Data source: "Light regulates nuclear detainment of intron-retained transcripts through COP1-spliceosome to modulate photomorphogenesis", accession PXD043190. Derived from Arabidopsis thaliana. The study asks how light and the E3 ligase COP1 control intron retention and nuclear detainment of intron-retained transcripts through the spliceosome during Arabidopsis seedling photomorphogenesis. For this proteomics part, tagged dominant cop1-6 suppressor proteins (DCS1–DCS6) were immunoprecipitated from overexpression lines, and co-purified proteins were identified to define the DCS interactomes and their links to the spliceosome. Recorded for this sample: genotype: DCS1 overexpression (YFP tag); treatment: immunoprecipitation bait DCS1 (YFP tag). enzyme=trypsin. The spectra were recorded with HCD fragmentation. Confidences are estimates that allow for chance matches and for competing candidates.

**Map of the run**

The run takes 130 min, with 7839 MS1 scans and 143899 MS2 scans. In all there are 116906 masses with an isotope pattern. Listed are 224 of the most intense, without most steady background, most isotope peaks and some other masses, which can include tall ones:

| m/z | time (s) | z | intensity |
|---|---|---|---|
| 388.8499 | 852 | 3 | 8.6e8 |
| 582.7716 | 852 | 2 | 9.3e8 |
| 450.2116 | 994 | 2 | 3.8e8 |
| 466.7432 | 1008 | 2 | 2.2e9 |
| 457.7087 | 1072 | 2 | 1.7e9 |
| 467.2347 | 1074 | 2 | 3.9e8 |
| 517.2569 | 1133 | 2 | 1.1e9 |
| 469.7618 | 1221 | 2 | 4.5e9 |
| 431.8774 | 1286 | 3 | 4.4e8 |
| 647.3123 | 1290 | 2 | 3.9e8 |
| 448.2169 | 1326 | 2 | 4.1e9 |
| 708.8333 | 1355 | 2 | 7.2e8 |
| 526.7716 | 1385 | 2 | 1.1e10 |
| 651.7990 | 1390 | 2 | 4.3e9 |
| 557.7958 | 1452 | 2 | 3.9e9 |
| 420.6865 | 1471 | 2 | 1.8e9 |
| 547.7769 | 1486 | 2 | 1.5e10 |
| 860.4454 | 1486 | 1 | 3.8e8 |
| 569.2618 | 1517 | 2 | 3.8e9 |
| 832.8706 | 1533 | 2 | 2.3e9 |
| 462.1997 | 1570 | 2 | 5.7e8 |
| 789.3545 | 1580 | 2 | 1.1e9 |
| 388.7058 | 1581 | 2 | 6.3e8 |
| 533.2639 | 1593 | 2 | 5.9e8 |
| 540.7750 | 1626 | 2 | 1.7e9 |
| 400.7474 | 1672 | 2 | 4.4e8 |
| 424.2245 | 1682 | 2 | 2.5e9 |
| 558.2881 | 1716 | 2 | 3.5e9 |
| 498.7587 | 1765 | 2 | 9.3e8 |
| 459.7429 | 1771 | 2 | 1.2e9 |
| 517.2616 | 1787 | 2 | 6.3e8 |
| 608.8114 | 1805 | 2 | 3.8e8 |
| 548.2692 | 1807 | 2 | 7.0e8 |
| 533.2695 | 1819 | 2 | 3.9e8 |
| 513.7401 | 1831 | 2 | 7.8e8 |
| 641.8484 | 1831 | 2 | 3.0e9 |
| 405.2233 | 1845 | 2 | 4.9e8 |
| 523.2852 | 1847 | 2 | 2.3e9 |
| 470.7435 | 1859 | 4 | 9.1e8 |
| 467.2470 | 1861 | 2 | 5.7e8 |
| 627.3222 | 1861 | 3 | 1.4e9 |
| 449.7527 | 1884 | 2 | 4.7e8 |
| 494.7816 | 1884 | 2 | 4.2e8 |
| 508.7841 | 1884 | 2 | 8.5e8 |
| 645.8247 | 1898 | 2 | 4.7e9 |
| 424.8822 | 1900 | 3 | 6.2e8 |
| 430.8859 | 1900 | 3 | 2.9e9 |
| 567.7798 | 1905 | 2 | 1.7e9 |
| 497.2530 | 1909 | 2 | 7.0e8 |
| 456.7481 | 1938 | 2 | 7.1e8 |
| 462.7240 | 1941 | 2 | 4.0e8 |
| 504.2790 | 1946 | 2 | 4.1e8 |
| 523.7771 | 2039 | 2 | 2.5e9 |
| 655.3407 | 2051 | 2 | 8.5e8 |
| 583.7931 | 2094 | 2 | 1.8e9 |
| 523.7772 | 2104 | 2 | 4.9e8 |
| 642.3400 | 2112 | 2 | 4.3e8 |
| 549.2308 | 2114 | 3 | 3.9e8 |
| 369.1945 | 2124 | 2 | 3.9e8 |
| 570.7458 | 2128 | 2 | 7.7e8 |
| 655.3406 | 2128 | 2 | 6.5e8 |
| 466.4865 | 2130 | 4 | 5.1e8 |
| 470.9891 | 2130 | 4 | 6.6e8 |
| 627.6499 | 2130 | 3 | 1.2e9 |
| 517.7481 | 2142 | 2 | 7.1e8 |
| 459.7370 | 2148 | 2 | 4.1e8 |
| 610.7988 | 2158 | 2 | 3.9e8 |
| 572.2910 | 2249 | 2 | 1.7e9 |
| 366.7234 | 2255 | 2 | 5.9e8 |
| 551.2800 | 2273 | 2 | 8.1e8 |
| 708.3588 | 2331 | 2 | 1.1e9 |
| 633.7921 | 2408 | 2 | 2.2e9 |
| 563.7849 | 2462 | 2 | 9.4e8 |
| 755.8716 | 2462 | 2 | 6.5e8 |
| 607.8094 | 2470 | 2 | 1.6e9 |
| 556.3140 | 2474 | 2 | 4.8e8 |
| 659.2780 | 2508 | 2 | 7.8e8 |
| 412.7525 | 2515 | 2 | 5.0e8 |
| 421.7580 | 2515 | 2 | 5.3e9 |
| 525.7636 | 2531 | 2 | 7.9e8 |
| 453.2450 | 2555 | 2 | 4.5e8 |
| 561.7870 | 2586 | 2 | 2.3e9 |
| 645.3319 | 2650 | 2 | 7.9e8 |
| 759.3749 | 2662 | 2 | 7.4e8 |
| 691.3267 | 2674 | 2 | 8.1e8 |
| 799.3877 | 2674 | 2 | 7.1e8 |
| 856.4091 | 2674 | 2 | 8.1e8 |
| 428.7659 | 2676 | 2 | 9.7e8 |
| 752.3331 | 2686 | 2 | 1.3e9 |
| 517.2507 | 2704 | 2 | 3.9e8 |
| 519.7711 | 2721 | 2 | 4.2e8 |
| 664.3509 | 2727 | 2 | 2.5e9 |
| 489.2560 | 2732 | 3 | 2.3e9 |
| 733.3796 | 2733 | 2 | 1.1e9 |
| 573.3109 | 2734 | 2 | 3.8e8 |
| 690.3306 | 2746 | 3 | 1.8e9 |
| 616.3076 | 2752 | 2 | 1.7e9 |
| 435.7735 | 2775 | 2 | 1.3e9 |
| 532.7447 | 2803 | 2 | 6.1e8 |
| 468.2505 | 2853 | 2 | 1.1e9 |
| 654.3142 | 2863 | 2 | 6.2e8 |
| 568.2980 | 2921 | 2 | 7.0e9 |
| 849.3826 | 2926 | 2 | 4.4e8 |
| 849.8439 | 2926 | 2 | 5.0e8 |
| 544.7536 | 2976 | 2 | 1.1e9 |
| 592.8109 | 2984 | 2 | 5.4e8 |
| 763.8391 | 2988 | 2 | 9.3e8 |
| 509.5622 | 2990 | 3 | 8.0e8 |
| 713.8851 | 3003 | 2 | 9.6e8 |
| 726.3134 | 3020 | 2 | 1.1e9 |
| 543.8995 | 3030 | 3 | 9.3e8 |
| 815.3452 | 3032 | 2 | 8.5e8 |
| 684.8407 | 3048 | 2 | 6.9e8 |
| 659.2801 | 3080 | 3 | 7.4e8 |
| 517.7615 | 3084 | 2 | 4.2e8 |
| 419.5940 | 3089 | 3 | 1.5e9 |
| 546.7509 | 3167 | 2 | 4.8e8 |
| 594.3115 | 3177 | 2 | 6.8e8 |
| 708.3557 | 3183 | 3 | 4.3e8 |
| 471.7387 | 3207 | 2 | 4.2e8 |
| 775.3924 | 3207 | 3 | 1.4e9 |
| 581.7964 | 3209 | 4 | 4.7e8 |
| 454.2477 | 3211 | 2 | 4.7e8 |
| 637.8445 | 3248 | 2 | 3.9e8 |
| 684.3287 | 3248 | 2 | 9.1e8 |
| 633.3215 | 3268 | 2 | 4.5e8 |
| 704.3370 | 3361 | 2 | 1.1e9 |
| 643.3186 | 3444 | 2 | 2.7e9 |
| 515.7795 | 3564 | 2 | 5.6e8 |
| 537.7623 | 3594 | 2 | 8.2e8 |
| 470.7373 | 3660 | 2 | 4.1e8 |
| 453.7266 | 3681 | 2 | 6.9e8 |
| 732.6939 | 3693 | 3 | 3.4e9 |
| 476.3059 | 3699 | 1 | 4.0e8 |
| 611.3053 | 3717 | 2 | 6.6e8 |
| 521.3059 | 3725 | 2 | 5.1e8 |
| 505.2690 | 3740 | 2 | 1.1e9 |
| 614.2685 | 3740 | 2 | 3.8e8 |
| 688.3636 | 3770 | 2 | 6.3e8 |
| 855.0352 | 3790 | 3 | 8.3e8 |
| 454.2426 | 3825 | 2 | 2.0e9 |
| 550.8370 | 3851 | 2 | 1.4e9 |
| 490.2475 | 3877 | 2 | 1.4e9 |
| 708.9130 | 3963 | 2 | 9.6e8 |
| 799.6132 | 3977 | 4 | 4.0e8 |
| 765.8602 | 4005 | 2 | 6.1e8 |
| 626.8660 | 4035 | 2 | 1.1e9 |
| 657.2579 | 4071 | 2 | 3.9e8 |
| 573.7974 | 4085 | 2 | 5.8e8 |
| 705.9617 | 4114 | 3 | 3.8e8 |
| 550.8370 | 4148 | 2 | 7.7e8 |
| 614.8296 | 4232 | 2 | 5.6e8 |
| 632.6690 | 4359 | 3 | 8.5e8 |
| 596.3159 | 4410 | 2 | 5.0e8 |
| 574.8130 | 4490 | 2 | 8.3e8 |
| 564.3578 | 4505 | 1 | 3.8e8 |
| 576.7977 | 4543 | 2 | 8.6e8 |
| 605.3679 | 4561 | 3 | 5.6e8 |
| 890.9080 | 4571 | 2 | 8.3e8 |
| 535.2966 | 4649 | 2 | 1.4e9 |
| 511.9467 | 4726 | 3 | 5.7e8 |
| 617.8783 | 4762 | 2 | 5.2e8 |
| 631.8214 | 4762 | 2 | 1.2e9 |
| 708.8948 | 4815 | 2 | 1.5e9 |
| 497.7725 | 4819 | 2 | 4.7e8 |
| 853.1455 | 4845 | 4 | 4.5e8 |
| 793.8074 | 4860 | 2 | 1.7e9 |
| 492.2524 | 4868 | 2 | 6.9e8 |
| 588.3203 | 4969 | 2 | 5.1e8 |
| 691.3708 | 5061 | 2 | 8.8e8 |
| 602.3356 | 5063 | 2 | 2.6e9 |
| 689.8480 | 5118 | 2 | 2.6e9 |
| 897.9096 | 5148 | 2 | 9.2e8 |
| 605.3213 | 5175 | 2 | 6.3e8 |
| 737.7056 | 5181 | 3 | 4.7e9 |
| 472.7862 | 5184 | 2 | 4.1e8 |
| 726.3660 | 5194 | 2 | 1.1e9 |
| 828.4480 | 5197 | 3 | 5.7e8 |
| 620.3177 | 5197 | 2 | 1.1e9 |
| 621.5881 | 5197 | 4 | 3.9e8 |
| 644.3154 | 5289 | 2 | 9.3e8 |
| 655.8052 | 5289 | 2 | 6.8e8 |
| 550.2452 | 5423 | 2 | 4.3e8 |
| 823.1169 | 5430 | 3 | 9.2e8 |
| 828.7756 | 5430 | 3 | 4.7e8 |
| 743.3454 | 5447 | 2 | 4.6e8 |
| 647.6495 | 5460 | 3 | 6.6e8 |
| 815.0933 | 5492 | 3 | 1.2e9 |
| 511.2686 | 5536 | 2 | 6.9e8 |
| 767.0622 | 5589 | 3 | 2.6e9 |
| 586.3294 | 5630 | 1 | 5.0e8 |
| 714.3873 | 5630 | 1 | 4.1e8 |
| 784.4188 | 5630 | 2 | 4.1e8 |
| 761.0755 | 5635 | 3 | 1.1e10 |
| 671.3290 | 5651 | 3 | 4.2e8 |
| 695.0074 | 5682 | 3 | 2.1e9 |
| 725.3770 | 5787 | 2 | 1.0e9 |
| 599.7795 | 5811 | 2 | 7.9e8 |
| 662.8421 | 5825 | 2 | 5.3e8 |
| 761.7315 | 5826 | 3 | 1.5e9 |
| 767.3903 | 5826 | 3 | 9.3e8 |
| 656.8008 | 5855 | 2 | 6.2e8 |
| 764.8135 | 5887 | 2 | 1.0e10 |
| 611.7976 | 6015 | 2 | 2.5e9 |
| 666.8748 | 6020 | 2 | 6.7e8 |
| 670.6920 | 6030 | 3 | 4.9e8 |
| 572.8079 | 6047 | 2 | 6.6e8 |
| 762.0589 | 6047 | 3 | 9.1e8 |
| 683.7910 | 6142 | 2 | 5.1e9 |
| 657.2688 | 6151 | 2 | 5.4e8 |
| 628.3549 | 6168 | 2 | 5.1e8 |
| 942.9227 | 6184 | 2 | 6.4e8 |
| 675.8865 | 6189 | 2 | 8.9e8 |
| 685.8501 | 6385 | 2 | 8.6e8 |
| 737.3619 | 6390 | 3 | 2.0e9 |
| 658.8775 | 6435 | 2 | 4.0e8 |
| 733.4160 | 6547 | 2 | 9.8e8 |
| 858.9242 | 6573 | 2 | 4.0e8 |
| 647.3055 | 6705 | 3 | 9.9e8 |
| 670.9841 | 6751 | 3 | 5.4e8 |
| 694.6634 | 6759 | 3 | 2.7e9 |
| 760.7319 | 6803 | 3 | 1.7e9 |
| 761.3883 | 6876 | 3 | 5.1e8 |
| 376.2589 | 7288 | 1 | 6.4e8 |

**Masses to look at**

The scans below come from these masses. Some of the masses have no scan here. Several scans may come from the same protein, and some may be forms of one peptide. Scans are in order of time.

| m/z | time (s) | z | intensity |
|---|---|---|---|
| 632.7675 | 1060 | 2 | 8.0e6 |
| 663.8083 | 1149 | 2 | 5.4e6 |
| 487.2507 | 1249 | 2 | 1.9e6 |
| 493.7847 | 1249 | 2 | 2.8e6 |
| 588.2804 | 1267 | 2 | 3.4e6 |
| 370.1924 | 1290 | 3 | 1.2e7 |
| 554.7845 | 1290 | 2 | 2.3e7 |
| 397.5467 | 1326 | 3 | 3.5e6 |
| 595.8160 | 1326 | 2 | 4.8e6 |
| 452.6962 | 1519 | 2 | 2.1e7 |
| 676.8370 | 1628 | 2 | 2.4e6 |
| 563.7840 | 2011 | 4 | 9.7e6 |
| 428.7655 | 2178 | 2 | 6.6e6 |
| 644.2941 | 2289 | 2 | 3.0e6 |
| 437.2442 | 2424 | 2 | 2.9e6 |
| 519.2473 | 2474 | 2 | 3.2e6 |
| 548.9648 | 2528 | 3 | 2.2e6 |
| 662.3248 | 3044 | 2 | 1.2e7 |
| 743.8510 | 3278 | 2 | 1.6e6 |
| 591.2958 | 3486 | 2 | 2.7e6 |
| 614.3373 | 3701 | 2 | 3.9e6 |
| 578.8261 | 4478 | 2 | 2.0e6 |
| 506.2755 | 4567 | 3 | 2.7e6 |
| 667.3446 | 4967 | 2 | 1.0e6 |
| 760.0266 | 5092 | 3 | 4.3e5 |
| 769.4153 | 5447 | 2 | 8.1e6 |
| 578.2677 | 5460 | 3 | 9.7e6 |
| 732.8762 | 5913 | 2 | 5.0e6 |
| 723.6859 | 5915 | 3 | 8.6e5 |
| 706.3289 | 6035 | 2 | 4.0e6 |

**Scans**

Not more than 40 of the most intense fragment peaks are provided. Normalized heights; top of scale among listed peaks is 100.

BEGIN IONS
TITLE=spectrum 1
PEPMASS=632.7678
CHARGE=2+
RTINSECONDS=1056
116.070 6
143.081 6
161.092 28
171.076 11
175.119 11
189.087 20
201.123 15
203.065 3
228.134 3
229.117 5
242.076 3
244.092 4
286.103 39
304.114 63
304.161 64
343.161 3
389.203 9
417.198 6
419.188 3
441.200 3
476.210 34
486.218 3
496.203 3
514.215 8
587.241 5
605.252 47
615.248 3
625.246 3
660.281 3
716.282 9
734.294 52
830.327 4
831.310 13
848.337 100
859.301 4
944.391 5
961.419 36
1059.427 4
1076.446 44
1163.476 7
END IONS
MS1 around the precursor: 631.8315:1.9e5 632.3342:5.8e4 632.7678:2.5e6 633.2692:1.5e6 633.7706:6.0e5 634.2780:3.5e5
Annotation: 175.119 [y1 +R]; 304.161 [y2 +E]; 419.188 [y3 +D]; 476.210 [y4 +G]; 605.252 [y5 +E]; 734.294 [y6 +E]; 848.337 [y7 +N]; 961.419 [y8 +L]; 1076.446 [y9 +D]; 1163.476 [y10 +S]; 189.087 [b2 +TS]; 304.114 [b3 +D]; 417.198 [b4 +L]; 660.281 [b6 +NE]; 587.241 [y5-18]; 716.282 [y6-18]; 830.327 [y7-18]; 831.310 [y7-17]; 944.391 [y8-17]; 1059.427 [y9-17]; 171.076 [b2-18]; 286.103 [b3-18]; 514.215 [b5-17]; 161.092 [a2]; 389.203 [a4]; 201.123 [int DL-28]; 203.065 [int SD]; 228.134 [int LN]; 229.117 [int DL]; 244.092 [int NE]; 343.161 [int DLN]; 486.218 [int LNEE]
Potential peptides:
  TSDLNEEGDER - 0.99
Protein: 14-3-3-like protein GF14 epsilon (GRF10, P48347)

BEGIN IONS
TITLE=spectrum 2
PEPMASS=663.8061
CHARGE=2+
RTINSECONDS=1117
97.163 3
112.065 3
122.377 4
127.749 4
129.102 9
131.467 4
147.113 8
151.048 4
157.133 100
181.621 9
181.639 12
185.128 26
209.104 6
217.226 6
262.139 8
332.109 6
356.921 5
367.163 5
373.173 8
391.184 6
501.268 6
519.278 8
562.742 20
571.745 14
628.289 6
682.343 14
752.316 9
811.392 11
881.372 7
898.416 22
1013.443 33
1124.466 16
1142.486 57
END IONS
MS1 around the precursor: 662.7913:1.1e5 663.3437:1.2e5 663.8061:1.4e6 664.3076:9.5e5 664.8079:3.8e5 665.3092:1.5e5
Annotation: 147.113 [y1 +K]; 262.139 [y2 +D]; 391.184 [y3 +E]; 519.278 [y4 +K]; 682.343 [y5 +Y]; 811.392 [y6 +E]; 898.416 [y7 +S]; 1013.443 [y8 +D]; 1142.486 [y9 +E]; 571.745 [y9(2+)]; 628.289 [y10(2+) +I]; 185.128 [b2 +AI]; 129.102 [y1-18]; 373.173 [y3-18]; 501.268 [y4-18]; 1124.466 [y9-18]; 562.742 [y9-18(2+)]; 157.133 [a2]; 332.109 [int EDS]
Potential peptides:
  AIEDSEYKEDK - 0.99
Protein: Protein arginine N-methyltransferase 1.1 (PRMT11, Q9SU94)

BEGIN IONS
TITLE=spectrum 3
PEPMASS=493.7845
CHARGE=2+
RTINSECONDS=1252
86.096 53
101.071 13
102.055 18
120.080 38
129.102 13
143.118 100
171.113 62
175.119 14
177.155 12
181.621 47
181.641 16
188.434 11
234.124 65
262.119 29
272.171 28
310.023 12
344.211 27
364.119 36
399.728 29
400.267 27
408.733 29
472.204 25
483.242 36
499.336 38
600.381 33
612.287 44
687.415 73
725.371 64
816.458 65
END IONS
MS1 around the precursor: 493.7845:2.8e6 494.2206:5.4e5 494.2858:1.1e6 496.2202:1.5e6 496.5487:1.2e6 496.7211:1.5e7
Annotation: 175.119 [y1 +R]; 272.171 [y2 +P]; 400.267 [y3 +K]; 499.336 [y4 +V]; 600.381 [y5 +T]; 687.415 [y6 +S]; 344.211 [y6(2+)]; 816.458 [y7 +E]; 408.733 [y7(2+)]; 171.113 [b2 +GL]; 399.728 [y7-18(2+)]; 143.118 [a2]; 86.096 [immonium L/I]; 102.055 [immonium E]
Potential peptides:
  GLESTVKPR - 0.99
Protein: Transcription termination factor MTERF4, chloroplastic (MTERF4, Q9ZT96)

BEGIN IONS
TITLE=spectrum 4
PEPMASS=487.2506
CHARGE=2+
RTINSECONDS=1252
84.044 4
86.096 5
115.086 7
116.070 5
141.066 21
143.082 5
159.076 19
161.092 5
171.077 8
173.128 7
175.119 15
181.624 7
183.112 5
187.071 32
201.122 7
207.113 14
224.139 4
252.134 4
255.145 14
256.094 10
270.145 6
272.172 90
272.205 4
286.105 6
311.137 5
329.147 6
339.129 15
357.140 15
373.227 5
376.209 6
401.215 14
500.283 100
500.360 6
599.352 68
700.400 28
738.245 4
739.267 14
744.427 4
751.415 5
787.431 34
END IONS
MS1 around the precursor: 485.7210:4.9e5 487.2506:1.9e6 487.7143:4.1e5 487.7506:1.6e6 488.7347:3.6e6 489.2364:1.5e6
Annotation: 175.119 [y1 +R]; 272.172 [y2 +P]; 401.215 [y3 +E]; 500.283 [y4 +V]; 599.352 [y5 +V]; 700.400 [y6 +T]; 787.431 [y7 +S]; 187.071 [b2 +AD]; 255.145 [y2-17]; 256.094 [b3-18]; 357.140 [b4-18]; 159.076 [a2]; 173.128 [int TV-28]; 183.112 [int TV-18]; 201.122 [int TV]; 84.044 [immonium E-18]
Potential peptides:
  ADSTVVEPR - 0.99
Protein: GDP-mannose 4,6 dehydratase 2 (MUR1, P93031)

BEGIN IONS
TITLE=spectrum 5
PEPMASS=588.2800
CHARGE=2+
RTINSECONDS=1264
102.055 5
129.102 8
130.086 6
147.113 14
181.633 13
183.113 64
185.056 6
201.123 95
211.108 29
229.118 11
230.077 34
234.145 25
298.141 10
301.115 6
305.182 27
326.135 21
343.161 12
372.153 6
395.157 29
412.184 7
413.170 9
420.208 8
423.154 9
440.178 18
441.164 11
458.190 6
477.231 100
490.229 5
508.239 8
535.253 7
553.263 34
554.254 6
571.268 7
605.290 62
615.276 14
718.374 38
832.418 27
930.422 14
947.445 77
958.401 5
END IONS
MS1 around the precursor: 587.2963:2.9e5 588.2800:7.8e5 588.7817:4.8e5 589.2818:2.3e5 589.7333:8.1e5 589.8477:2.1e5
Annotation: 147.113 [y1 +K]; 234.145 [y2 +S]; 305.182 [y3 +A]; 420.208 [y4 +D]; 477.231 [y5 +G]; 605.290 [y6 +Q]; 718.374 [y7 +L]; 832.418 [y8 +N]; 947.445 [y9 +D]; 229.118 [b2 +EV]; 458.190 [b4 +DN]; 571.268 [b5 +L]; 129.102 [y1-18]; 130.086 [y1-17]; 930.422 [y9-17]; 211.108 [b2-18]; 326.135 [b3-18]; 440.178 [b4-18]; 441.164 [b4-17]; 553.263 [b5-18]; 102.055 [a1]; 201.123 [a2]; 230.077 [int DN]; 301.115 [int QGD]; 343.161 [int DNL]; 372.153 [int QGDA]
Potential peptides:
  EVDNLQGDASK - 0.99
Protein: GDP-mannose 4,6 dehydratase 2 (MUR1, P93031)

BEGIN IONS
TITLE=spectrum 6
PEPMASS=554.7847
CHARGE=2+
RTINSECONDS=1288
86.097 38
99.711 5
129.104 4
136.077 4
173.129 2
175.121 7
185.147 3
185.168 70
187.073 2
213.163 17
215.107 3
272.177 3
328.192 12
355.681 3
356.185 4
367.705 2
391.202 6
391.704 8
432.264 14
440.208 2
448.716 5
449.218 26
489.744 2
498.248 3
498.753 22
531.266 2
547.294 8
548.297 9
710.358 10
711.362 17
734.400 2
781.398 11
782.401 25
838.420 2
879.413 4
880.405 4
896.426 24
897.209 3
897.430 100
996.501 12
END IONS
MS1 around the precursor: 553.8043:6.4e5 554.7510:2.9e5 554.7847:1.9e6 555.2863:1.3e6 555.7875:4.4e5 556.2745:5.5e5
Annotation: 175.121 [y1 +R]; 432.264 [y3 +KE]; 547.294 [y4 +D]; 710.358 [y5 +Y]; 355.681 [y5(2+)]; 781.398 [y6 +A]; 391.202 [y6(2+)]; 896.426 [y7 +D]; 448.716 [y7(2+)]; 498.248 [y8(2+) +V]; 213.163 [b2 +LV]; 328.192 [b3 +D]; 440.208 [y7-17(2+)]; 185.168 [a2]; 187.073 [int DA]; 215.107 [int VD]; 86.097 [immonium L/I]; 136.077 [immonium Y]
Potential peptides:
  LVDAYDKER - 0.99
Protein: Small COPII coat GTPase SAR1A (SAR1A, O04834) (or a close relative)

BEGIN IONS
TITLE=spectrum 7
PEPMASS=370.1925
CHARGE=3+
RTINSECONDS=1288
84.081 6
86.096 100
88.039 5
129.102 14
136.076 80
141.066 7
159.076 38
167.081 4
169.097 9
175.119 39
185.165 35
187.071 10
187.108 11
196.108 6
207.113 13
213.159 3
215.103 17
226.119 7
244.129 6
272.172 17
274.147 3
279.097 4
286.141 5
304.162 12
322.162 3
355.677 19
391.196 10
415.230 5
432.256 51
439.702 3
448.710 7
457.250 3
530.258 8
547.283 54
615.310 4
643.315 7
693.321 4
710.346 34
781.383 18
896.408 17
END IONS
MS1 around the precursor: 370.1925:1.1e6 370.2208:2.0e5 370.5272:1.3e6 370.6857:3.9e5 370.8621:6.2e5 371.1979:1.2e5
Same neutral mass as scan 6, in a different charge state and at about the same time. Shared peaks include scan 6's y3, y4, y5, y5(2+), y6, y6(2+), y7 and y7(2+).
Annotation: 175.119 [y1 +R]; 304.162 [y2 +E]; 432.256 [y3 +K]; 547.283 [y4 +D]; 274.147 [y4(2+)]; 710.346 [y5 +Y]; 355.677 [y5(2+)]; 781.383 [y6 +A]; 391.196 [y6(2+)]; 896.408 [y7 +D]; 448.710 [y7(2+)]; 213.159 [b2 +LV]; 415.230 [y3-17]; 530.258 [y4-17]; 693.321 [y5-17]; 439.702 [y7-18(2+)]; 185.165 [a2]; 159.076 [int DA-28]; 187.071 [int DA]; 187.108 [int VD-28]; 215.103 [int VD]; 244.129 [int DK]; 279.097 [int YD]; 286.141 [int VDA]; 84.081 [immonium K-17]; 86.096 [immonium L/I]; 88.039 [immonium D]; 136.076 [immonium Y]
Potential peptides:
  LVDAYDKER - 0.99
Protein: Small COPII coat GTPase SAR1A (SAR1A, O04834) (or a close relative)

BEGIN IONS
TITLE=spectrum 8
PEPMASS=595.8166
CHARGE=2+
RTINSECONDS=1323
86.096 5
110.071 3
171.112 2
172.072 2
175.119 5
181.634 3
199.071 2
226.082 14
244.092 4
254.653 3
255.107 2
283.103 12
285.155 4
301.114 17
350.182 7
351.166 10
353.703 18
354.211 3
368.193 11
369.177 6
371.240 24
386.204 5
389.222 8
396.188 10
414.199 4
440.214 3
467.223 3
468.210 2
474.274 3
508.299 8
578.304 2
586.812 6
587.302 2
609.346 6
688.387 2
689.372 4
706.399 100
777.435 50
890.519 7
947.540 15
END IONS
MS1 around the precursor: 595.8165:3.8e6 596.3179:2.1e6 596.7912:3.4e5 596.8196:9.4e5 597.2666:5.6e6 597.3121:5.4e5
Annotation: 175.119 [y1 +R]; 371.240 [y3 +PV]; 508.299 [y4 +H]; 609.346 [y5 +T]; 706.399 [y6 +P]; 353.703 [y6(2+)]; 777.435 [y7 +A]; 389.222 [y7(2+)]; 890.519 [y8 +L]; 947.540 [y9 +G]; 474.274 [y9(2+)]; 244.092 [b2 +EN]; 301.114 [b3 +G]; 414.199 [b4 +L]; 354.211 [y3-17]; 688.387 [y6-18]; 689.372 [y6-17]; 226.082 [b2-18]; 283.103 [b3-18]; 396.188 [b4-18]; 467.223 [b5-18]; 468.210 [b5-17]; 386.204 [a4]; 586.812 [precursor-18(2+)]; 587.302 [precursor-17(2+)]; 171.112 [int GL]; 172.072 [int NG]; 285.155 [int NGL]; 86.096 [immonium L/I]; 110.071 [immonium H]
Potential peptides:
  ENGLAPTHPVR - 0.99
Protein: 14-3-3-like protein GF14 epsilon (GRF10, P48347)

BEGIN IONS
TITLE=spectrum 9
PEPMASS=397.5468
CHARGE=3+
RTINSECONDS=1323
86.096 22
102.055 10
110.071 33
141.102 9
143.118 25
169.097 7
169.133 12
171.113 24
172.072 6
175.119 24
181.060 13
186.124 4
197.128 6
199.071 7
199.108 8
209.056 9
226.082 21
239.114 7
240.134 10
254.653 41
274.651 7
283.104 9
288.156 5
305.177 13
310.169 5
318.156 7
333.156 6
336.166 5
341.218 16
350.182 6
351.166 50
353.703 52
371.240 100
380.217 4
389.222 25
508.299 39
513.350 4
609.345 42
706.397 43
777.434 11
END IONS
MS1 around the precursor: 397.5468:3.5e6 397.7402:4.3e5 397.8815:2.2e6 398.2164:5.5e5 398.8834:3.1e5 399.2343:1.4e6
Same neutral mass as scan 8, at another charge and at about the same time. Shared peaks include that scan's y1, y3, y4, y5, y6, y6(2+), y7 and y7(2+).
Annotation: 175.119 [y1 +R]; 371.240 [y3 +PV]; 186.124 [y3(2+)]; 508.299 [y4 +H]; 254.653 [y4(2+)]; 609.345 [y5 +T]; 305.177 [y5(2+)]; 706.397 [y6 +P]; 353.703 [y6(2+)]; 777.434 [y7 +A]; 389.222 [y7(2+)]; 380.217 [y7-18(2+)]; 226.082 [b2-18]; 283.104 [b3-18]; 102.055 [a1]; 141.102 [int AP-28]; 143.118 [int GL-28]; 169.097 [int AP]; 169.133 [int PV-28]; 171.113 [int GL]; 172.072 [int NG]; 197.128 [int PV]; 199.108 [int PT]; 239.114 [int TH]; 318.156 [int PTH-18]; 336.166 [int PTH]; 86.096 [immonium L/I]; 110.071 [immonium H]
Potential peptides:
  ENGLAPTHPVR - 0.99
Protein: 14-3-3-like protein GF14 epsilon (GRF10, P48347)

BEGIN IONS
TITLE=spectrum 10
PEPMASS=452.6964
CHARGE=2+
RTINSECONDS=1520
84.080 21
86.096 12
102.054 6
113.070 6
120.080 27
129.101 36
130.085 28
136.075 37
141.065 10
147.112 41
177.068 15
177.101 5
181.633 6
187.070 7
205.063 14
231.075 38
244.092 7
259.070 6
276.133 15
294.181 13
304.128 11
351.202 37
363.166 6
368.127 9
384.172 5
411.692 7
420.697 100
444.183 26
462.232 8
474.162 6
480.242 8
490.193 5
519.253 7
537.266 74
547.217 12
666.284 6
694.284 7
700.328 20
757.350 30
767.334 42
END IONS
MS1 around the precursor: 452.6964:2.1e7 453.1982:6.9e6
Annotation: 147.112 [y1 +K]; 294.181 [y2 +F]; 351.202 [y3 +G]; 480.242 [y4 +E]; 537.266 [y5 +G]; 700.328 [y6 +Y]; 757.350 [y7 +G]; 205.063 [b2 +M[Oxidation]G]; 368.127 [b3 +Y]; 129.101 [y1-18]; 130.085 [y1-17]; 462.232 [y4-18]; 519.253 [y5-18]; 141.065 [b2-64]; 304.128 [b3-64]; 490.193 [b5-64]; 547.217 [b6-64]; 694.284 [b7-64]; 177.068 [a2]; 420.697 [precursor-64(2+)]; 444.183 [precursor-17(2+)]; 187.070 [int GE]; 244.092 [int GEG]; 84.080 [immonium K-17]; 102.054 [immonium E]; 120.080 [immonium F]; 136.075 [immonium Y]
Potential peptides:
  M[Oxidation]GYGEGFK - 0.99
Protein: Small COPII coat GTPase SAR1A (SAR1A, O04834) (or a close relative)

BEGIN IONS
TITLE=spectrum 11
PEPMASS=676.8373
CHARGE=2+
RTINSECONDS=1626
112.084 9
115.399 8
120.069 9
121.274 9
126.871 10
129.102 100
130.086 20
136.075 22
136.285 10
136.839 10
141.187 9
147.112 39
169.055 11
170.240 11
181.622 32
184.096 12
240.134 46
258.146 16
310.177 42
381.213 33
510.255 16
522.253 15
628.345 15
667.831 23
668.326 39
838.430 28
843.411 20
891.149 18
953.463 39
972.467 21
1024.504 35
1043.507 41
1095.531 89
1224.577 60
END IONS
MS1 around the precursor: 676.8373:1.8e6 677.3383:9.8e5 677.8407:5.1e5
Annotation: 147.112 [y1 +K]; 310.177 [y2 +Y]; 381.213 [y3 +A]; 510.255 [y4 +E]; 838.430 [y7 +QSL]; 953.463 [y8 +D]; 1024.504 [y9 +A]; 1095.531 [y10 +A]; 1224.577 [y11 +E]; 258.146 [b2 +KE]; 843.411 [b8]; 972.467 [b9 +E]; 1043.507 [b10 +A]; 522.253 [b10(2+)]; 129.102 [y1-18]; 130.086 [y1-17]; 240.134 [b2-18]; 667.831 [precursor-18(2+)]; 668.326 [precursor-17(2+)]; 136.075 [immonium Y]
Potential peptides:
  KEAADQSLEAYK - 0.99
Protein: 14-3-3-like protein GF14 epsilon (GRF10, P48347)

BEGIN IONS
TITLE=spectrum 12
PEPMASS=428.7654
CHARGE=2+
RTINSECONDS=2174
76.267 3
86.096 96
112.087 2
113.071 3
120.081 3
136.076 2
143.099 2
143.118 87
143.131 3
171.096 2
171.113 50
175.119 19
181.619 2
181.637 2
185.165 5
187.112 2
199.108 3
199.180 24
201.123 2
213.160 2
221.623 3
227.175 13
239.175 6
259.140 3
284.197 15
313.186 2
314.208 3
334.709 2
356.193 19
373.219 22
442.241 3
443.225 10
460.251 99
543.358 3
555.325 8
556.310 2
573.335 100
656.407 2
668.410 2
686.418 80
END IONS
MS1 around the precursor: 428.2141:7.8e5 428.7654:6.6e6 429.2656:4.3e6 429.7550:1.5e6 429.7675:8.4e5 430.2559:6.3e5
Annotation: 175.119 [y1 +R]; 373.219 [y3 +PT]; 460.251 [y4 +S]; 573.335 [y5 +L]; 686.418 [y6 +I]; 171.113 [b2 +AV]; 284.197 [b3 +I]; 259.140 [y2-17]; 356.193 [y3-17]; 442.241 [y4-18]; 443.225 [y4-17]; 221.623 [y4-18(2+)]; 555.325 [y5-18]; 556.310 [y5-17]; 668.410 [y6-18]; 334.709 [y6-18(2+)]; 143.118 [a2]; 185.165 [int VI-28]; 199.108 [int PT]; 199.180 [int IL-28]; 201.123 [int LS]; 213.160 [int VI]; 227.175 [int IL]; 314.208 [int ILS]; 86.096 [immonium L/I]; 112.087 [immonium R-17]
Potential peptides:
  AVILSPTR - 0.99
Protein: DEAD-box ATP-dependent RNA helicase 11 (RH11, Q8LA13) (or a close relative)

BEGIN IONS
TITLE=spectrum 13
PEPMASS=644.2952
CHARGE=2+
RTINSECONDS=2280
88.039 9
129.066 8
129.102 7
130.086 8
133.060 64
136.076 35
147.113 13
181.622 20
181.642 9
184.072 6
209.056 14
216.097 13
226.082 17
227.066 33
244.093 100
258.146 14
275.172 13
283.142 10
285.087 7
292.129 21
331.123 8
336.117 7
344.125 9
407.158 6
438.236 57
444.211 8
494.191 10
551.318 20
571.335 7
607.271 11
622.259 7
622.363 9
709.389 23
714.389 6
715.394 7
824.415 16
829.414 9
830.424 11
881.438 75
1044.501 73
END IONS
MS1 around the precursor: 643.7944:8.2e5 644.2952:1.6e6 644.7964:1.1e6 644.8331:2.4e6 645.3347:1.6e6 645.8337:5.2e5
Annotation: 147.113 [y1 +K]; 275.172 [y2 +Q]; 438.236 [y3 +Y]; 551.318 [y4 +I]; 622.363 [y5 +A]; 709.389 [y6 +S]; 824.415 [y7 +D]; 881.438 [y8 +G]; 1044.501 [y9 +Y]; 244.093 [b2 +DQ]; 407.158 [b3 +Y]; 129.102 [y1-18]; 130.086 [y1-17]; 258.146 [y2-17]; 226.082 [b2-18]; 227.066 [b2-17]; 88.039 [a1]; 216.097 [a2]; 292.129 [int QY]; 331.123 [int GDSA]; 336.117 [int YGD]; 136.076 [immonium Y]
Potential peptides:
  DQYGDSAIYQK - 0.99
Protein: Protein-ribulosamine 3-kinase, chloroplastic (At3g61080, Q9LEW8)

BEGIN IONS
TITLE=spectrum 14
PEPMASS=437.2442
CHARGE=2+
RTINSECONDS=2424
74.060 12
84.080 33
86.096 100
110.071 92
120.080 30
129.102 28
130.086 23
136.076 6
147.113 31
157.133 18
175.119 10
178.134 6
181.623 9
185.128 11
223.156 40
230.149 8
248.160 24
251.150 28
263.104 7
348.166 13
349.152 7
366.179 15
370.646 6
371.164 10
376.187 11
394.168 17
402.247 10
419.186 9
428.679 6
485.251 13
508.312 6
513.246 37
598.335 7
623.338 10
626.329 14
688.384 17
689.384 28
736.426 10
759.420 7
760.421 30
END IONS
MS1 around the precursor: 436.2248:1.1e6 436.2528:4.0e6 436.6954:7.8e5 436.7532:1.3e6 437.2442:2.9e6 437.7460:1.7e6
Annotation: 147.113 [y1 +K]; 248.160 [y2 +T]; 508.312 [y4 +FL]; 623.338 [y5 +D]; 736.426 [y6 +I]; 251.150 [b2 +HI]; 366.179 [b3 +D]; 513.246 [b4 +F]; 626.329 [b5 +L]; 129.102 [y1-18]; 130.086 [y1-17]; 230.149 [y2-18]; 348.166 [b3-18]; 223.156 [a2]; 485.251 [a4]; 598.335 [a5]; 263.104 [int DF]; 376.187 [int IDF]; 74.060 [immonium T]; 84.080 [immonium K-17]; 86.096 [immonium L/I]; 110.071 [immonium H]; 120.080 [immonium F]
Potential peptides:
  HIDFLTK - 0.99
Protein: Transcription termination factor MTERF4, chloroplastic (MTERF4, Q9ZT96)

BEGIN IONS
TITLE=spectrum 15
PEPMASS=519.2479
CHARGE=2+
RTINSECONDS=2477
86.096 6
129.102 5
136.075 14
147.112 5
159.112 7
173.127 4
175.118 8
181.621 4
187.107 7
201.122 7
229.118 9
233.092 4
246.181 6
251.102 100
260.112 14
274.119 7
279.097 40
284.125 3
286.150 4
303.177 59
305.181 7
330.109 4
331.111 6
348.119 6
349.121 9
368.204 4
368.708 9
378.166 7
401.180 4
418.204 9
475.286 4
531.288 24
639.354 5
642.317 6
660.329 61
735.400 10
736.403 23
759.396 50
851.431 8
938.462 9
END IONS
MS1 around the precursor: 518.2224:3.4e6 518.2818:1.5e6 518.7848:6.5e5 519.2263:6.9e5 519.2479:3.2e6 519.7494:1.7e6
Annotation: 175.118 [y1 +R]; 303.177 [y2 +Q]; 418.204 [y3 +D]; 531.288 [y4 +I]; 660.329 [y5 +E]; 759.396 [y6 +V]; 279.097 [b2 +DY]; 378.166 [b3 +V]; 286.150 [y2-17]; 401.180 [y3-17]; 642.317 [y5-18]; 251.102 [a2]; 201.122 [int VE-28]; 229.118 [int VE]; 86.096 [immonium L/I]; 136.075 [immonium Y]
Potential peptides:
  DYVEIDQR - 0.99
Protein: GDP-mannose 4,6 dehydratase 2 (MUR1, P93031)

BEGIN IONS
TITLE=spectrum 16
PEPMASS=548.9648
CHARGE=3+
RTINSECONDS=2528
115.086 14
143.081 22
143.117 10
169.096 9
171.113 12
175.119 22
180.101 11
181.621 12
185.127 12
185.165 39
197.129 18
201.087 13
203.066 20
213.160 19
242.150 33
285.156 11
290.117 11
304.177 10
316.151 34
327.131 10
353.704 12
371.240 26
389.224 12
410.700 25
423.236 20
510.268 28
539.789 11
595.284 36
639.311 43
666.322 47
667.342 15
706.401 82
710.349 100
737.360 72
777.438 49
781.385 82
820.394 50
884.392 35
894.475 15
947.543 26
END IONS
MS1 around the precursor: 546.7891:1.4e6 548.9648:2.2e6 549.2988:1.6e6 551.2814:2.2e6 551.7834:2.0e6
Compared with scan 8, this peptide measures about 454.25 Da heavier. Recurring here: that scan's y1, y3, y6, y6(2+), y7, y7(2+) and y9.
Annotation: 175.119 [y1 +R]; 371.240 [y3 +PV]; 706.401 [y6 +PTH]; 353.704 [y6(2+)]; 777.438 [y7 +A]; 389.224 [y7(2+)]; 947.543 [y9 +GL]; 143.081 [b2 +AA]; 242.150 [b3 +V]; 737.360 [b9-18]; 115.086 [a2]; 285.156 [int NGL]
Potential peptides:
  AAVAAAENGLAPTHPVR - 0.90
Protein: 14-3-3-like protein GF14 epsilon (GRF10, P48347)

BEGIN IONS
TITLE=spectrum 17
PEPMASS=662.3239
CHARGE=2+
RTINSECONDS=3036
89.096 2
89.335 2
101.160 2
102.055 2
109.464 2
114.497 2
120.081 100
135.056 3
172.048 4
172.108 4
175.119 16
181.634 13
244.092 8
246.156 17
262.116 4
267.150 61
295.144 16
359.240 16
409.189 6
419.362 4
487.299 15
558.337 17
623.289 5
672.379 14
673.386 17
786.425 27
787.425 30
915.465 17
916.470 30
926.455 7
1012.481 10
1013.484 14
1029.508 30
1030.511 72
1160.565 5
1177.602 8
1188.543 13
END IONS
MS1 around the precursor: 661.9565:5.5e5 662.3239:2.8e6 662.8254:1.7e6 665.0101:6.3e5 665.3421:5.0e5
Annotation: 175.119 [y1 +R]; 246.156 [y2 +A]; 359.240 [y3 +L]; 487.299 [y4 +Q]; 558.337 [y5 +A]; 672.379 [y6 +N]; 786.425 [y7 +N]; 915.465 [y8 +E]; 1029.508 [y9 +N]; 295.144 [b2 +FF]; 409.189 [b3 +N]; 1012.481 [y9-17]; 267.150 [a2]; 244.092 [int NE]; 102.055 [immonium E]; 120.081 [immonium F]
Potential peptides:
  FFNENNAQLAR - 0.99
Protein: DEAD-box ATP-dependent RNA helicase 11 (RH11, Q8LA13)

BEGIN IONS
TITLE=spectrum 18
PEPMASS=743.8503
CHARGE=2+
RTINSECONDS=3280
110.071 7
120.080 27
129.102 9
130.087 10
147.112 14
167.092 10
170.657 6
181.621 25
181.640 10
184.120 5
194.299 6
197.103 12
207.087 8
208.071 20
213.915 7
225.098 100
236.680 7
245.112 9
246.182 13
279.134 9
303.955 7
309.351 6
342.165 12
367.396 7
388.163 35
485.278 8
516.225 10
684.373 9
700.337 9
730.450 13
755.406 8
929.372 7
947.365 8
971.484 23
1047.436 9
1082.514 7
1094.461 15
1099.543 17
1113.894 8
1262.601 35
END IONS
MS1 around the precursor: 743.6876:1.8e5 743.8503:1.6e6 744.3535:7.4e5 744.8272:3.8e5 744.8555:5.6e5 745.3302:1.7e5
Annotation: 147.112 [y1 +K]; 246.182 [y2 +V]; 684.373 [y6]; 755.406 [y7 +A]; 971.484 [y9 +TD]; 1099.543 [y10 +Q]; 1262.601 [y11 +Y]; 700.337 [y12(2+) +H]; 225.098 [b2 +SH]; 388.163 [b3 +Y]; 516.225 [b4 +Q]; 1094.461 [b10]; 129.102 [y1-18]; 130.087 [y1-17]; 1082.514 [y10-17]; 207.087 [b2-18]; 929.372 [b9-18]; 197.103 [a2]; 110.071 [immonium H]; 120.080 [immonium F]
Potential peptides:
  SHYQTDAGSFFVK - 0.99
Protein: Protein-ribulosamine 3-kinase, chloroplastic (At3g61080, Q9LEW8)

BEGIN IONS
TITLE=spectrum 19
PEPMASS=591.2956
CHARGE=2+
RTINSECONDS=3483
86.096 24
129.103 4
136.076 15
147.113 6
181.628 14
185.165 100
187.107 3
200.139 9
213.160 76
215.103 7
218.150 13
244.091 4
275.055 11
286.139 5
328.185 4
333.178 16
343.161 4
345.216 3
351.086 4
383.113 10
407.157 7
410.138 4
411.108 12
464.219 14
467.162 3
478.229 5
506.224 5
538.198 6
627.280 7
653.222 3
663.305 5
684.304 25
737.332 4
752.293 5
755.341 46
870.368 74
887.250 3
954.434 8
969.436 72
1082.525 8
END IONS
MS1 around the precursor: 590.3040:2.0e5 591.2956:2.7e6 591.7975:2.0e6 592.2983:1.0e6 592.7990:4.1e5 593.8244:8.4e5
Annotation: 147.113 [y1 +K]; 218.150 [y2 +A]; 333.178 [y3 +D]; 464.219 [y4 +M]; 627.280 [y5 +Y]; 684.304 [y6 +G]; 755.341 [y7 +A]; 870.368 [y8 +D]; 969.436 [y9 +V]; 1082.525 [y10 +L]; 213.160 [b2 +VL]; 129.103 [y1-18]; 200.139 [y2-18]; 737.332 [y7-18]; 185.165 [a2]; 187.107 [int VD-28]; 215.103 [int VD]; 244.091 [int DAG]; 286.139 [int VDA]; 328.185 [int LVD]; 343.161 [int VDAG]; 407.157 [int DAGY]; 410.138 [int YMD]; 467.162 [int GYMD]; 86.096 [immonium L/I]; 136.076 [immonium Y]
Potential peptides:
  VLVDAGYMDAK - 0.99
Protein: GDP-mannose 4,6 dehydratase 2 (MUR1, P93031)

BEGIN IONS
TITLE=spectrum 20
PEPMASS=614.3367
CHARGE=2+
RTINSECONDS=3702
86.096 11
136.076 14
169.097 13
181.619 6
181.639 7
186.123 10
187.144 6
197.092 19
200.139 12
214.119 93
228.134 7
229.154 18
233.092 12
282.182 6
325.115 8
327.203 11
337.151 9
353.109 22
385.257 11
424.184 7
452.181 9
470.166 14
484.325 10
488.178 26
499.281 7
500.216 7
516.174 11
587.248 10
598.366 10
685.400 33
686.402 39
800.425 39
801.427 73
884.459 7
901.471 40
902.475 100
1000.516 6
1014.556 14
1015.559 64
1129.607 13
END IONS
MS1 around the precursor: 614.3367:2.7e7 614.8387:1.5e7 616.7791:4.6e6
Annotation: 229.154 [y2 +PL]; 385.257 [y3 +R]; 484.325 [y4 +V]; 598.366 [y5 +N]; 685.400 [y6 +S]; 800.425 [y7 +D]; 901.471 [y8 +T]; 1014.556 [y9 +L]; 214.119 [b2 +VN]; 327.203 [b3 +L]; 197.092 [b2-17]; 186.123 [a2]; 86.096 [immonium L/I]
Potential peptides:
  VNLTDSNVRPL - 0.99
Protein: Small COPII coat GTPase SAR1A (SAR1A, O04834)

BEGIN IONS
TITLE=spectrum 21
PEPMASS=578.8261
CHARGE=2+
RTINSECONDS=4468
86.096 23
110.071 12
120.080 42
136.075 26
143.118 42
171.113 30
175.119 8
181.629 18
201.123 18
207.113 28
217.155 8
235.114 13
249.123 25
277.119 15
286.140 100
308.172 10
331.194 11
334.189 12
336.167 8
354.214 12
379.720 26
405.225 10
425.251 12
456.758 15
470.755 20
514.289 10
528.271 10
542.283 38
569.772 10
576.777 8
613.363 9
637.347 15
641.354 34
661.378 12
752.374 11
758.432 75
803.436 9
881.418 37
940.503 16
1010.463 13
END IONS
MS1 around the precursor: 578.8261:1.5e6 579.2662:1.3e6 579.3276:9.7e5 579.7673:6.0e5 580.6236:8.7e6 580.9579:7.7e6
Annotation: 217.155 [y2 +VV]; 354.214 [y3 +H]; 425.251 [y4 +A]; 661.378 [y6 +HV]; 331.194 [y6(2+)]; 758.432 [y7 +P]; 379.720 [y7(2+)]; 171.113 [b2 +GL]; 286.140 [b3 +D]; 803.436 [b8]; 940.503 [b9 +H]; 470.755 [b9(2+)]; 143.118 [a2]; 308.172 [int HVA]; 334.189 [int PHV]; 405.225 [int PHVA]; 542.283 [int PHVAH]; 641.354 [int PHVAHV]; 86.096 [immonium L/I]; 110.071 [immonium H]
Potential peptides:
  GLDIPHVAHVV - 0.99
Protein: DEAD-box ATP-dependent RNA helicase 11 (RH11, Q8LA13) (or a close relative)

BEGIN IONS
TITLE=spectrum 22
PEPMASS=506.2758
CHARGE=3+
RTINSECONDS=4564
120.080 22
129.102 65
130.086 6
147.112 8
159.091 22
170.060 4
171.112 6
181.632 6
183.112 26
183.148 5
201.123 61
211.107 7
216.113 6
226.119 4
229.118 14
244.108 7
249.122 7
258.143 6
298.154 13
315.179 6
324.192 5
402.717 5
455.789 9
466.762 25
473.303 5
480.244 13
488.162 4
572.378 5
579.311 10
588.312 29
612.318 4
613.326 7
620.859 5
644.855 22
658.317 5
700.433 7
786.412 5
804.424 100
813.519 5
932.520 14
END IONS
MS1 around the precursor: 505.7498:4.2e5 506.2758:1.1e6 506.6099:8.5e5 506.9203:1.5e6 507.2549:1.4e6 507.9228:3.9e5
Annotation: 147.112 [y1 +K]; 480.244 [y4 +GFE]; 579.311 [y5 +V]; 804.424 [y7 +PQ]; 402.717 [y7(2+)]; 932.520 [y8 +K]; 466.762 [y8(2+)]; 588.312 [y10(2+) +GW]; 644.855 [y11(2+) +L]; 229.118 [b2 +EV]; 129.102 [y1-18]; 130.086 [y1-17]; 258.143 [y2-18]; 786.412 [y7-18]; 211.107 [b2-18]; 324.192 [b3-18]; 201.123 [a2]; 171.112 [int LG]; 216.113 [int GW-28]; 226.119 [int PQ]; 244.108 [int GW]; 315.179 [int WK]; 658.317 [int PQVGFE]; 120.080 [immonium F]; 159.091 [immonium W]
Potential peptides:
  EVLGWKPQVGFEK - 0.99
Protein: GDP-mannose 4,6 dehydratase 2 (MUR1, P93031)

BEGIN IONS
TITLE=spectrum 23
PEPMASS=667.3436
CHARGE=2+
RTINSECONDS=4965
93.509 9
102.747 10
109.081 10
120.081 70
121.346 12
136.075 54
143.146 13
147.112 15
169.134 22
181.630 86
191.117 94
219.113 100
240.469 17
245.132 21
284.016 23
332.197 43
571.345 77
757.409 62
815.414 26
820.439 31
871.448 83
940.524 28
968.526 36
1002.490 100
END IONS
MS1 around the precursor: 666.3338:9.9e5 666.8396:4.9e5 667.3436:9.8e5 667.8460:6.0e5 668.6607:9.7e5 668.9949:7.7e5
Annotation: 147.112 [y1 +K]; 571.345 [y5]; 757.409 [y7 +GE]; 871.448 [y8 +N]; 1002.490 [y9 +M]; 219.113 [b2 +AF]; 332.197 [b3 +L]; 191.117 [a2]; 245.132 [int LM]; 120.081 [immonium F]
Potential peptides:
  AFLMNGEPDIVK - 0.99
Protein: Alkaline/neutral invertase CINV1 (CINV1, Q9LQF2) (or a close relative)

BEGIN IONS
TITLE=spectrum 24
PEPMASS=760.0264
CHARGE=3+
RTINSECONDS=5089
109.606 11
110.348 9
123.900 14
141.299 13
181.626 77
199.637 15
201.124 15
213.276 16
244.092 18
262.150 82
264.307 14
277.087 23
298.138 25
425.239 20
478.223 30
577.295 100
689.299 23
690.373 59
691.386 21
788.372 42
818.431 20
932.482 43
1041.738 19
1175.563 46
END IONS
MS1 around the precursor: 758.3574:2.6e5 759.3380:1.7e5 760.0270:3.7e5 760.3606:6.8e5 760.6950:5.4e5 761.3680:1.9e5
Annotation: 262.150 [y2 +SR]; 478.223 [y4 +TD]; 577.295 [y5 +V]; 690.373 [y6 +I]; 818.431 [y7 +Q]; 932.482 [y8 +N]; 1175.563 [y10 +DQ]; 689.299 [b6]; 788.372 [b7 +V]; 201.124 [int TV]; 244.092 [int DQ]; 277.087 [int M[Oxidation]E]; 425.239 [int PLVD]
Potential peptides:
  AMM[Oxidation]EPLVDTVDQNQIVTDSR - 0.55
  AM[Oxidation]MEPLVDTVDQNQIVTDSR - 0.35
The doubt is over which residue is modified.
Protein: Protein arginine N-methyltransferase 1.1 (PRMT11, Q9SU94)

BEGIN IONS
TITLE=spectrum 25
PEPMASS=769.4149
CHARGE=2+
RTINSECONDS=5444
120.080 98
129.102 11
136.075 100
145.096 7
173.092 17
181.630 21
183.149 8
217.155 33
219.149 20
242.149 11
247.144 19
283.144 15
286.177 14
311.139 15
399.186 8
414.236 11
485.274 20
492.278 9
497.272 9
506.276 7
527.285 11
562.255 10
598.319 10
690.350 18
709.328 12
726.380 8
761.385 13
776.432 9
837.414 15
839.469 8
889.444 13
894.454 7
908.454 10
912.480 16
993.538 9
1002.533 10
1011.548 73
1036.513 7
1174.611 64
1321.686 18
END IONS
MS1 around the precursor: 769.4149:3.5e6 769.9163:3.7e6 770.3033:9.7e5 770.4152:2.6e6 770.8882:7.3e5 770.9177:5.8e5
Annotation: 217.155 [y2 +VV]; 527.285 [y4 +YF]; 173.092 [b2 +TA]; 286.177 [b3 +I]; 414.236 [b4 +Q]; 485.274 [b5 +A]; 912.480 [b9]; 1011.548 [b10 +V]; 506.276 [b10(2+)]; 1174.611 [b11 +Y]; 1321.686 [b12 +F]; 993.538 [b10-18]; 497.272 [b10-18(2+)]; 145.096 [a2]; 219.149 [int FV-28]; 242.149 [int IQ]; 247.144 [int FV]; 283.144 [int YF-28]; 311.139 [int YF]; 399.186 [int PDSV]; 562.255 [int PDSVY]; 120.080 [immonium F]; 136.075 [immonium Y]
Potential peptides:
  TAIQAKPDSVYFVV - 0.99
Protein: Rubredoxin family protein (AN1_LOCUS22495, A0A5S9Y595)

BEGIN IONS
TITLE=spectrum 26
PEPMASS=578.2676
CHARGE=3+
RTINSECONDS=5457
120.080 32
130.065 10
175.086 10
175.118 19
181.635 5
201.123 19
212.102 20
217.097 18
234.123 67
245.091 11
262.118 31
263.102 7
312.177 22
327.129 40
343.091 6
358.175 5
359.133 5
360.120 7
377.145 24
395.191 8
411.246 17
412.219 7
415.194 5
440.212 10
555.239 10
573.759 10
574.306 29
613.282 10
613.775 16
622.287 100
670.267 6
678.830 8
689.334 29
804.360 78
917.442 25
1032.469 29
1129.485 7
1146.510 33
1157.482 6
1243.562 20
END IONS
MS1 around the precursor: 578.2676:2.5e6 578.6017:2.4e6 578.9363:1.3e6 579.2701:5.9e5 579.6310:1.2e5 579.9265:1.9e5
Annotation: 175.118 [y1 +R]; 312.177 [y2 +H]; 411.246 [y3 +V]; 574.306 [y4 +Y]; 689.334 [y5 +D]; 804.360 [y6 +D]; 917.442 [y7 +I]; 1032.469 [y8 +D]; 1146.510 [y9 +N]; 573.759 [y9(2+)]; 1243.562 [y10 +P]; 622.287 [y10(2+)]; 678.830 [y11(2+) +L]; 262.118 [b2 +NF]; 377.145 [b3 +D]; 1129.485 [y9-17]; 613.282 [y10-18(2+)]; 613.775 [y10-17(2+)]; 245.091 [b2-17]; 359.133 [b3-18]; 360.120 [b3-17]; 234.123 [a2]; 212.102 [int PN]; 263.102 [int FD]; 327.129 [int PND]; 440.212 [int DLPN]; 555.239 [int PNDID]; 670.267 [int PNDIDD]; 120.080 [immonium F]
Potential peptides:
  NFDLPNDIDDYVHR - 0.99
Protein: DEAD-box ATP-dependent RNA helicase 11 (RH11, Q8LA13) (or a close relative)

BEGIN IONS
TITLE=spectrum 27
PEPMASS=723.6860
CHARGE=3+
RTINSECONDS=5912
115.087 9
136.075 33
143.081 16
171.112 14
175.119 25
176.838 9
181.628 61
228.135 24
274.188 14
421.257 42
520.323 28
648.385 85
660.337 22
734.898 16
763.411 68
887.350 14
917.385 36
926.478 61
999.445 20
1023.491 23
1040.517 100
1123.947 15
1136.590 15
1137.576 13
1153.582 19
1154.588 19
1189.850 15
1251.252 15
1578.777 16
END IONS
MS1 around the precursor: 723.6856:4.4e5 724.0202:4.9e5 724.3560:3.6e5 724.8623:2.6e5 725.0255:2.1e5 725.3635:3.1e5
Annotation: 175.119 [y1 +R]; 274.188 [y2 +V]; 421.257 [y3 +F]; 520.323 [y4 +V]; 648.385 [y5 +Q]; 763.411 [y6 +D]; 926.478 [y7 +Y]; 1040.517 [y8 +N]; 143.081 [b2 +AA]; 917.385 [b9]; 1023.491 [y8-17]; 115.087 [a2]; 171.112 [int AV]; 228.135 [int LN]; 136.075 [immonium Y]
Potential peptides:
  AAVDNTTDEVLNYDQVFVR - 0.99
Protein: Alkaline/neutral invertase CINV1 (CINV1, Q9LQF2)

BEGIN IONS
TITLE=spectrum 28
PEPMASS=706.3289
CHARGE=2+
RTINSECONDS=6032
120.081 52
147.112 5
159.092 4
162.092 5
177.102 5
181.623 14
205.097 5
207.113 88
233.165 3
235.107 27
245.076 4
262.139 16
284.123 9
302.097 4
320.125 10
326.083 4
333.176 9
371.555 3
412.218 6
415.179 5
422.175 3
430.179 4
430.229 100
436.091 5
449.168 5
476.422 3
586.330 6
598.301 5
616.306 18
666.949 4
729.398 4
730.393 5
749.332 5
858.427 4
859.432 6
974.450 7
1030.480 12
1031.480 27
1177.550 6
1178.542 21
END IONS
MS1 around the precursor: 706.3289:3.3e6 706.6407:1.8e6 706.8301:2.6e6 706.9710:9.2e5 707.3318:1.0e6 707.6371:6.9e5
Annotation: 147.112 [y1 +K]; 262.139 [y2 +D]; 333.176 [y3 +A]; 430.229 [y4 +P]; 616.306 [y5 +W]; 729.398 [y6 +L]; 858.427 [y7 +E]; 1030.480 [y9 +GD]; 1177.550 [y10 +F]; 235.107 [b2 +SF]; 412.218 [y4-18]; 598.301 [y5-18]; 207.113 [a2]; 177.102 [int FG-28]; 205.097 [int FG]; 245.076 [int DE]; 284.123 [int PAD]; 302.097 [int GDE]; 320.125 [int FGD]; 415.179 [int GDEL]; 449.168 [int FGDE]; 120.081 [immonium F]; 159.092 [immonium W]
Potential peptides:
  SFFGDELWPADK - 0.99
Protein: Rubredoxin family protein (AN1_LOCUS22495, A0A5S9Y595)

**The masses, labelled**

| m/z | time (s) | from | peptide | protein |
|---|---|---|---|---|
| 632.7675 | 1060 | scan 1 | TSDLNEEGDER | GRF10 |
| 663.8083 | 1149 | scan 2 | AIEDSEYKEDK | PRMT11 |
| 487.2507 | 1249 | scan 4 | ADSTVVEPR | MUR1 |
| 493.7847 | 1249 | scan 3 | GLESTVKPR | MTERF4 |
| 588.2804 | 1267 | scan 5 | EVDNLQGDASK | MUR1 |
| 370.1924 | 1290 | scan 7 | LVDAYDKER | SAR1A (or a close relative) |
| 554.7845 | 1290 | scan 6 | LVDAYDKER | SAR1A (or a close relative) |
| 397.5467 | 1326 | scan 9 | ENGLAPTHPVR | GRF10 |
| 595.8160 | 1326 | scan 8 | ENGLAPTHPVR | GRF10 |
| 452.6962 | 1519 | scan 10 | M[Oxidation]GYGEGFK | SAR1A (or a close relative) |
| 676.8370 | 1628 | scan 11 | KEAADQSLEAYK | GRF10 |
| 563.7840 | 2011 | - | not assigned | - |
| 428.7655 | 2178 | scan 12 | AVILSPTR | RH11 (or a close relative) |
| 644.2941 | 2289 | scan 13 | DQYGDSAIYQK | At3g61080 |
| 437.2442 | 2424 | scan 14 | HIDFLTK | MTERF4 |
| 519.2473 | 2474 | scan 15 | DYVEIDQR | MUR1 |
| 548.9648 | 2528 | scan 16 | AAVAAAENGLAPTHPVR | GRF10 |
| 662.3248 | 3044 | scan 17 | FFNENNAQLAR | RH11 |
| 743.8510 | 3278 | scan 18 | SHYQTDAGSFFVK | At3g61080 |
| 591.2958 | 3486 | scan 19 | VLVDAGYMDAK | MUR1 |
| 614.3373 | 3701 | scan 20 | VNLTDSNVRPL | SAR1A |
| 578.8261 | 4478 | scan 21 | GLDIPHVAHVV | RH11 (or a close relative) |
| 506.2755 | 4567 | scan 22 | EVLGWKPQVGFEK | MUR1 |
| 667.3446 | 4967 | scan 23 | AFLMNGEPDIVK | CINV1 (or a close relative) |
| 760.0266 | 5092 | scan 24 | AMM[Oxidation]EPLVDTVDQNQIVTDSR (site uncertain) | PRMT11 |
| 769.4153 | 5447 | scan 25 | TAIQAKPDSVYFVV | Rubredoxin family protein (A0A5S9Y595) |
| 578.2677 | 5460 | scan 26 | NFDLPNDIDDYVHR | RH11 (or a close relative) |
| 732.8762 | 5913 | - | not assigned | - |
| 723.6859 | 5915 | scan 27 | AAVDNTTDEVLNYDQVFVR | CINV1 |
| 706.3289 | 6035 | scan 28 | SFFGDELWPADK | Rubredoxin family protein (A0A5S9Y595) |

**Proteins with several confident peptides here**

- Scans 1, 8, 9, 11 and 16: 4 peptides of 14-3-3-like protein GF14 epsilon (GRF10, P48347). These scans cover residues 143-171 and 233-243 of its 254 residues.
- Scans 2 and 24: 2 peptides of Protein arginine N-methyltransferase 1.1 (PRMT11, Q9SU94). These scans cover residues 221-231 and 250-269 of its 390 residues.
- Scans 3 and 14: 2 peptides of Transcription termination factor MTERF4, chloroplastic (MTERF4, Q9ZT96). These scans cover residues 398-404 and 458-466 of its 541 residues.
- Scans 4, 5, 15, 19 and 22: 5 peptides of GDP-mannose 4,6 dehydratase 2 (MUR1, P93031). These scans cover residues 20-28, 304-311, 317-327, 330-342 and 360-370 of its 373 residues.
- Scans 6, 7, 10 and 20: 3 peptides of Small COPII coat GTPase SAR1A (SAR1A, O04834). These scans cover residues 94-102, 158-168 and 179-186 of its 193 residues. 2 of the peptides could also come from a close relative.
- Scans 12, 17, 21 and 26: 4 peptides of DEAD-box ATP-dependent RNA helicase 11 (RH11, Q8LA13). These scans cover residues 232-239, 471-495 and 511-521 of its 612 residues. 3 of the peptides could also come from a close relative.
- Scans 13 and 18: 2 peptides of Protein-ribulosamine 3-kinase, chloroplastic (At3g61080, Q9LEW8). These scans cover residues 66-78 and 195-205 of its 326 residues.
- Scans 23 and 27: 2 peptides of Alkaline/neutral invertase CINV1 (CINV1, Q9LQF2). These scans cover residues 108-126 and 134-145 of its 551 residues. 1 of the peptides could also come from a close relative.
- Scans 25 and 28: 2 peptides of Rubredoxin family protein (AN1_LOCUS22495, A0A5S9Y595). These scans cover residues 133-144 and 150-163 of its 271 residues.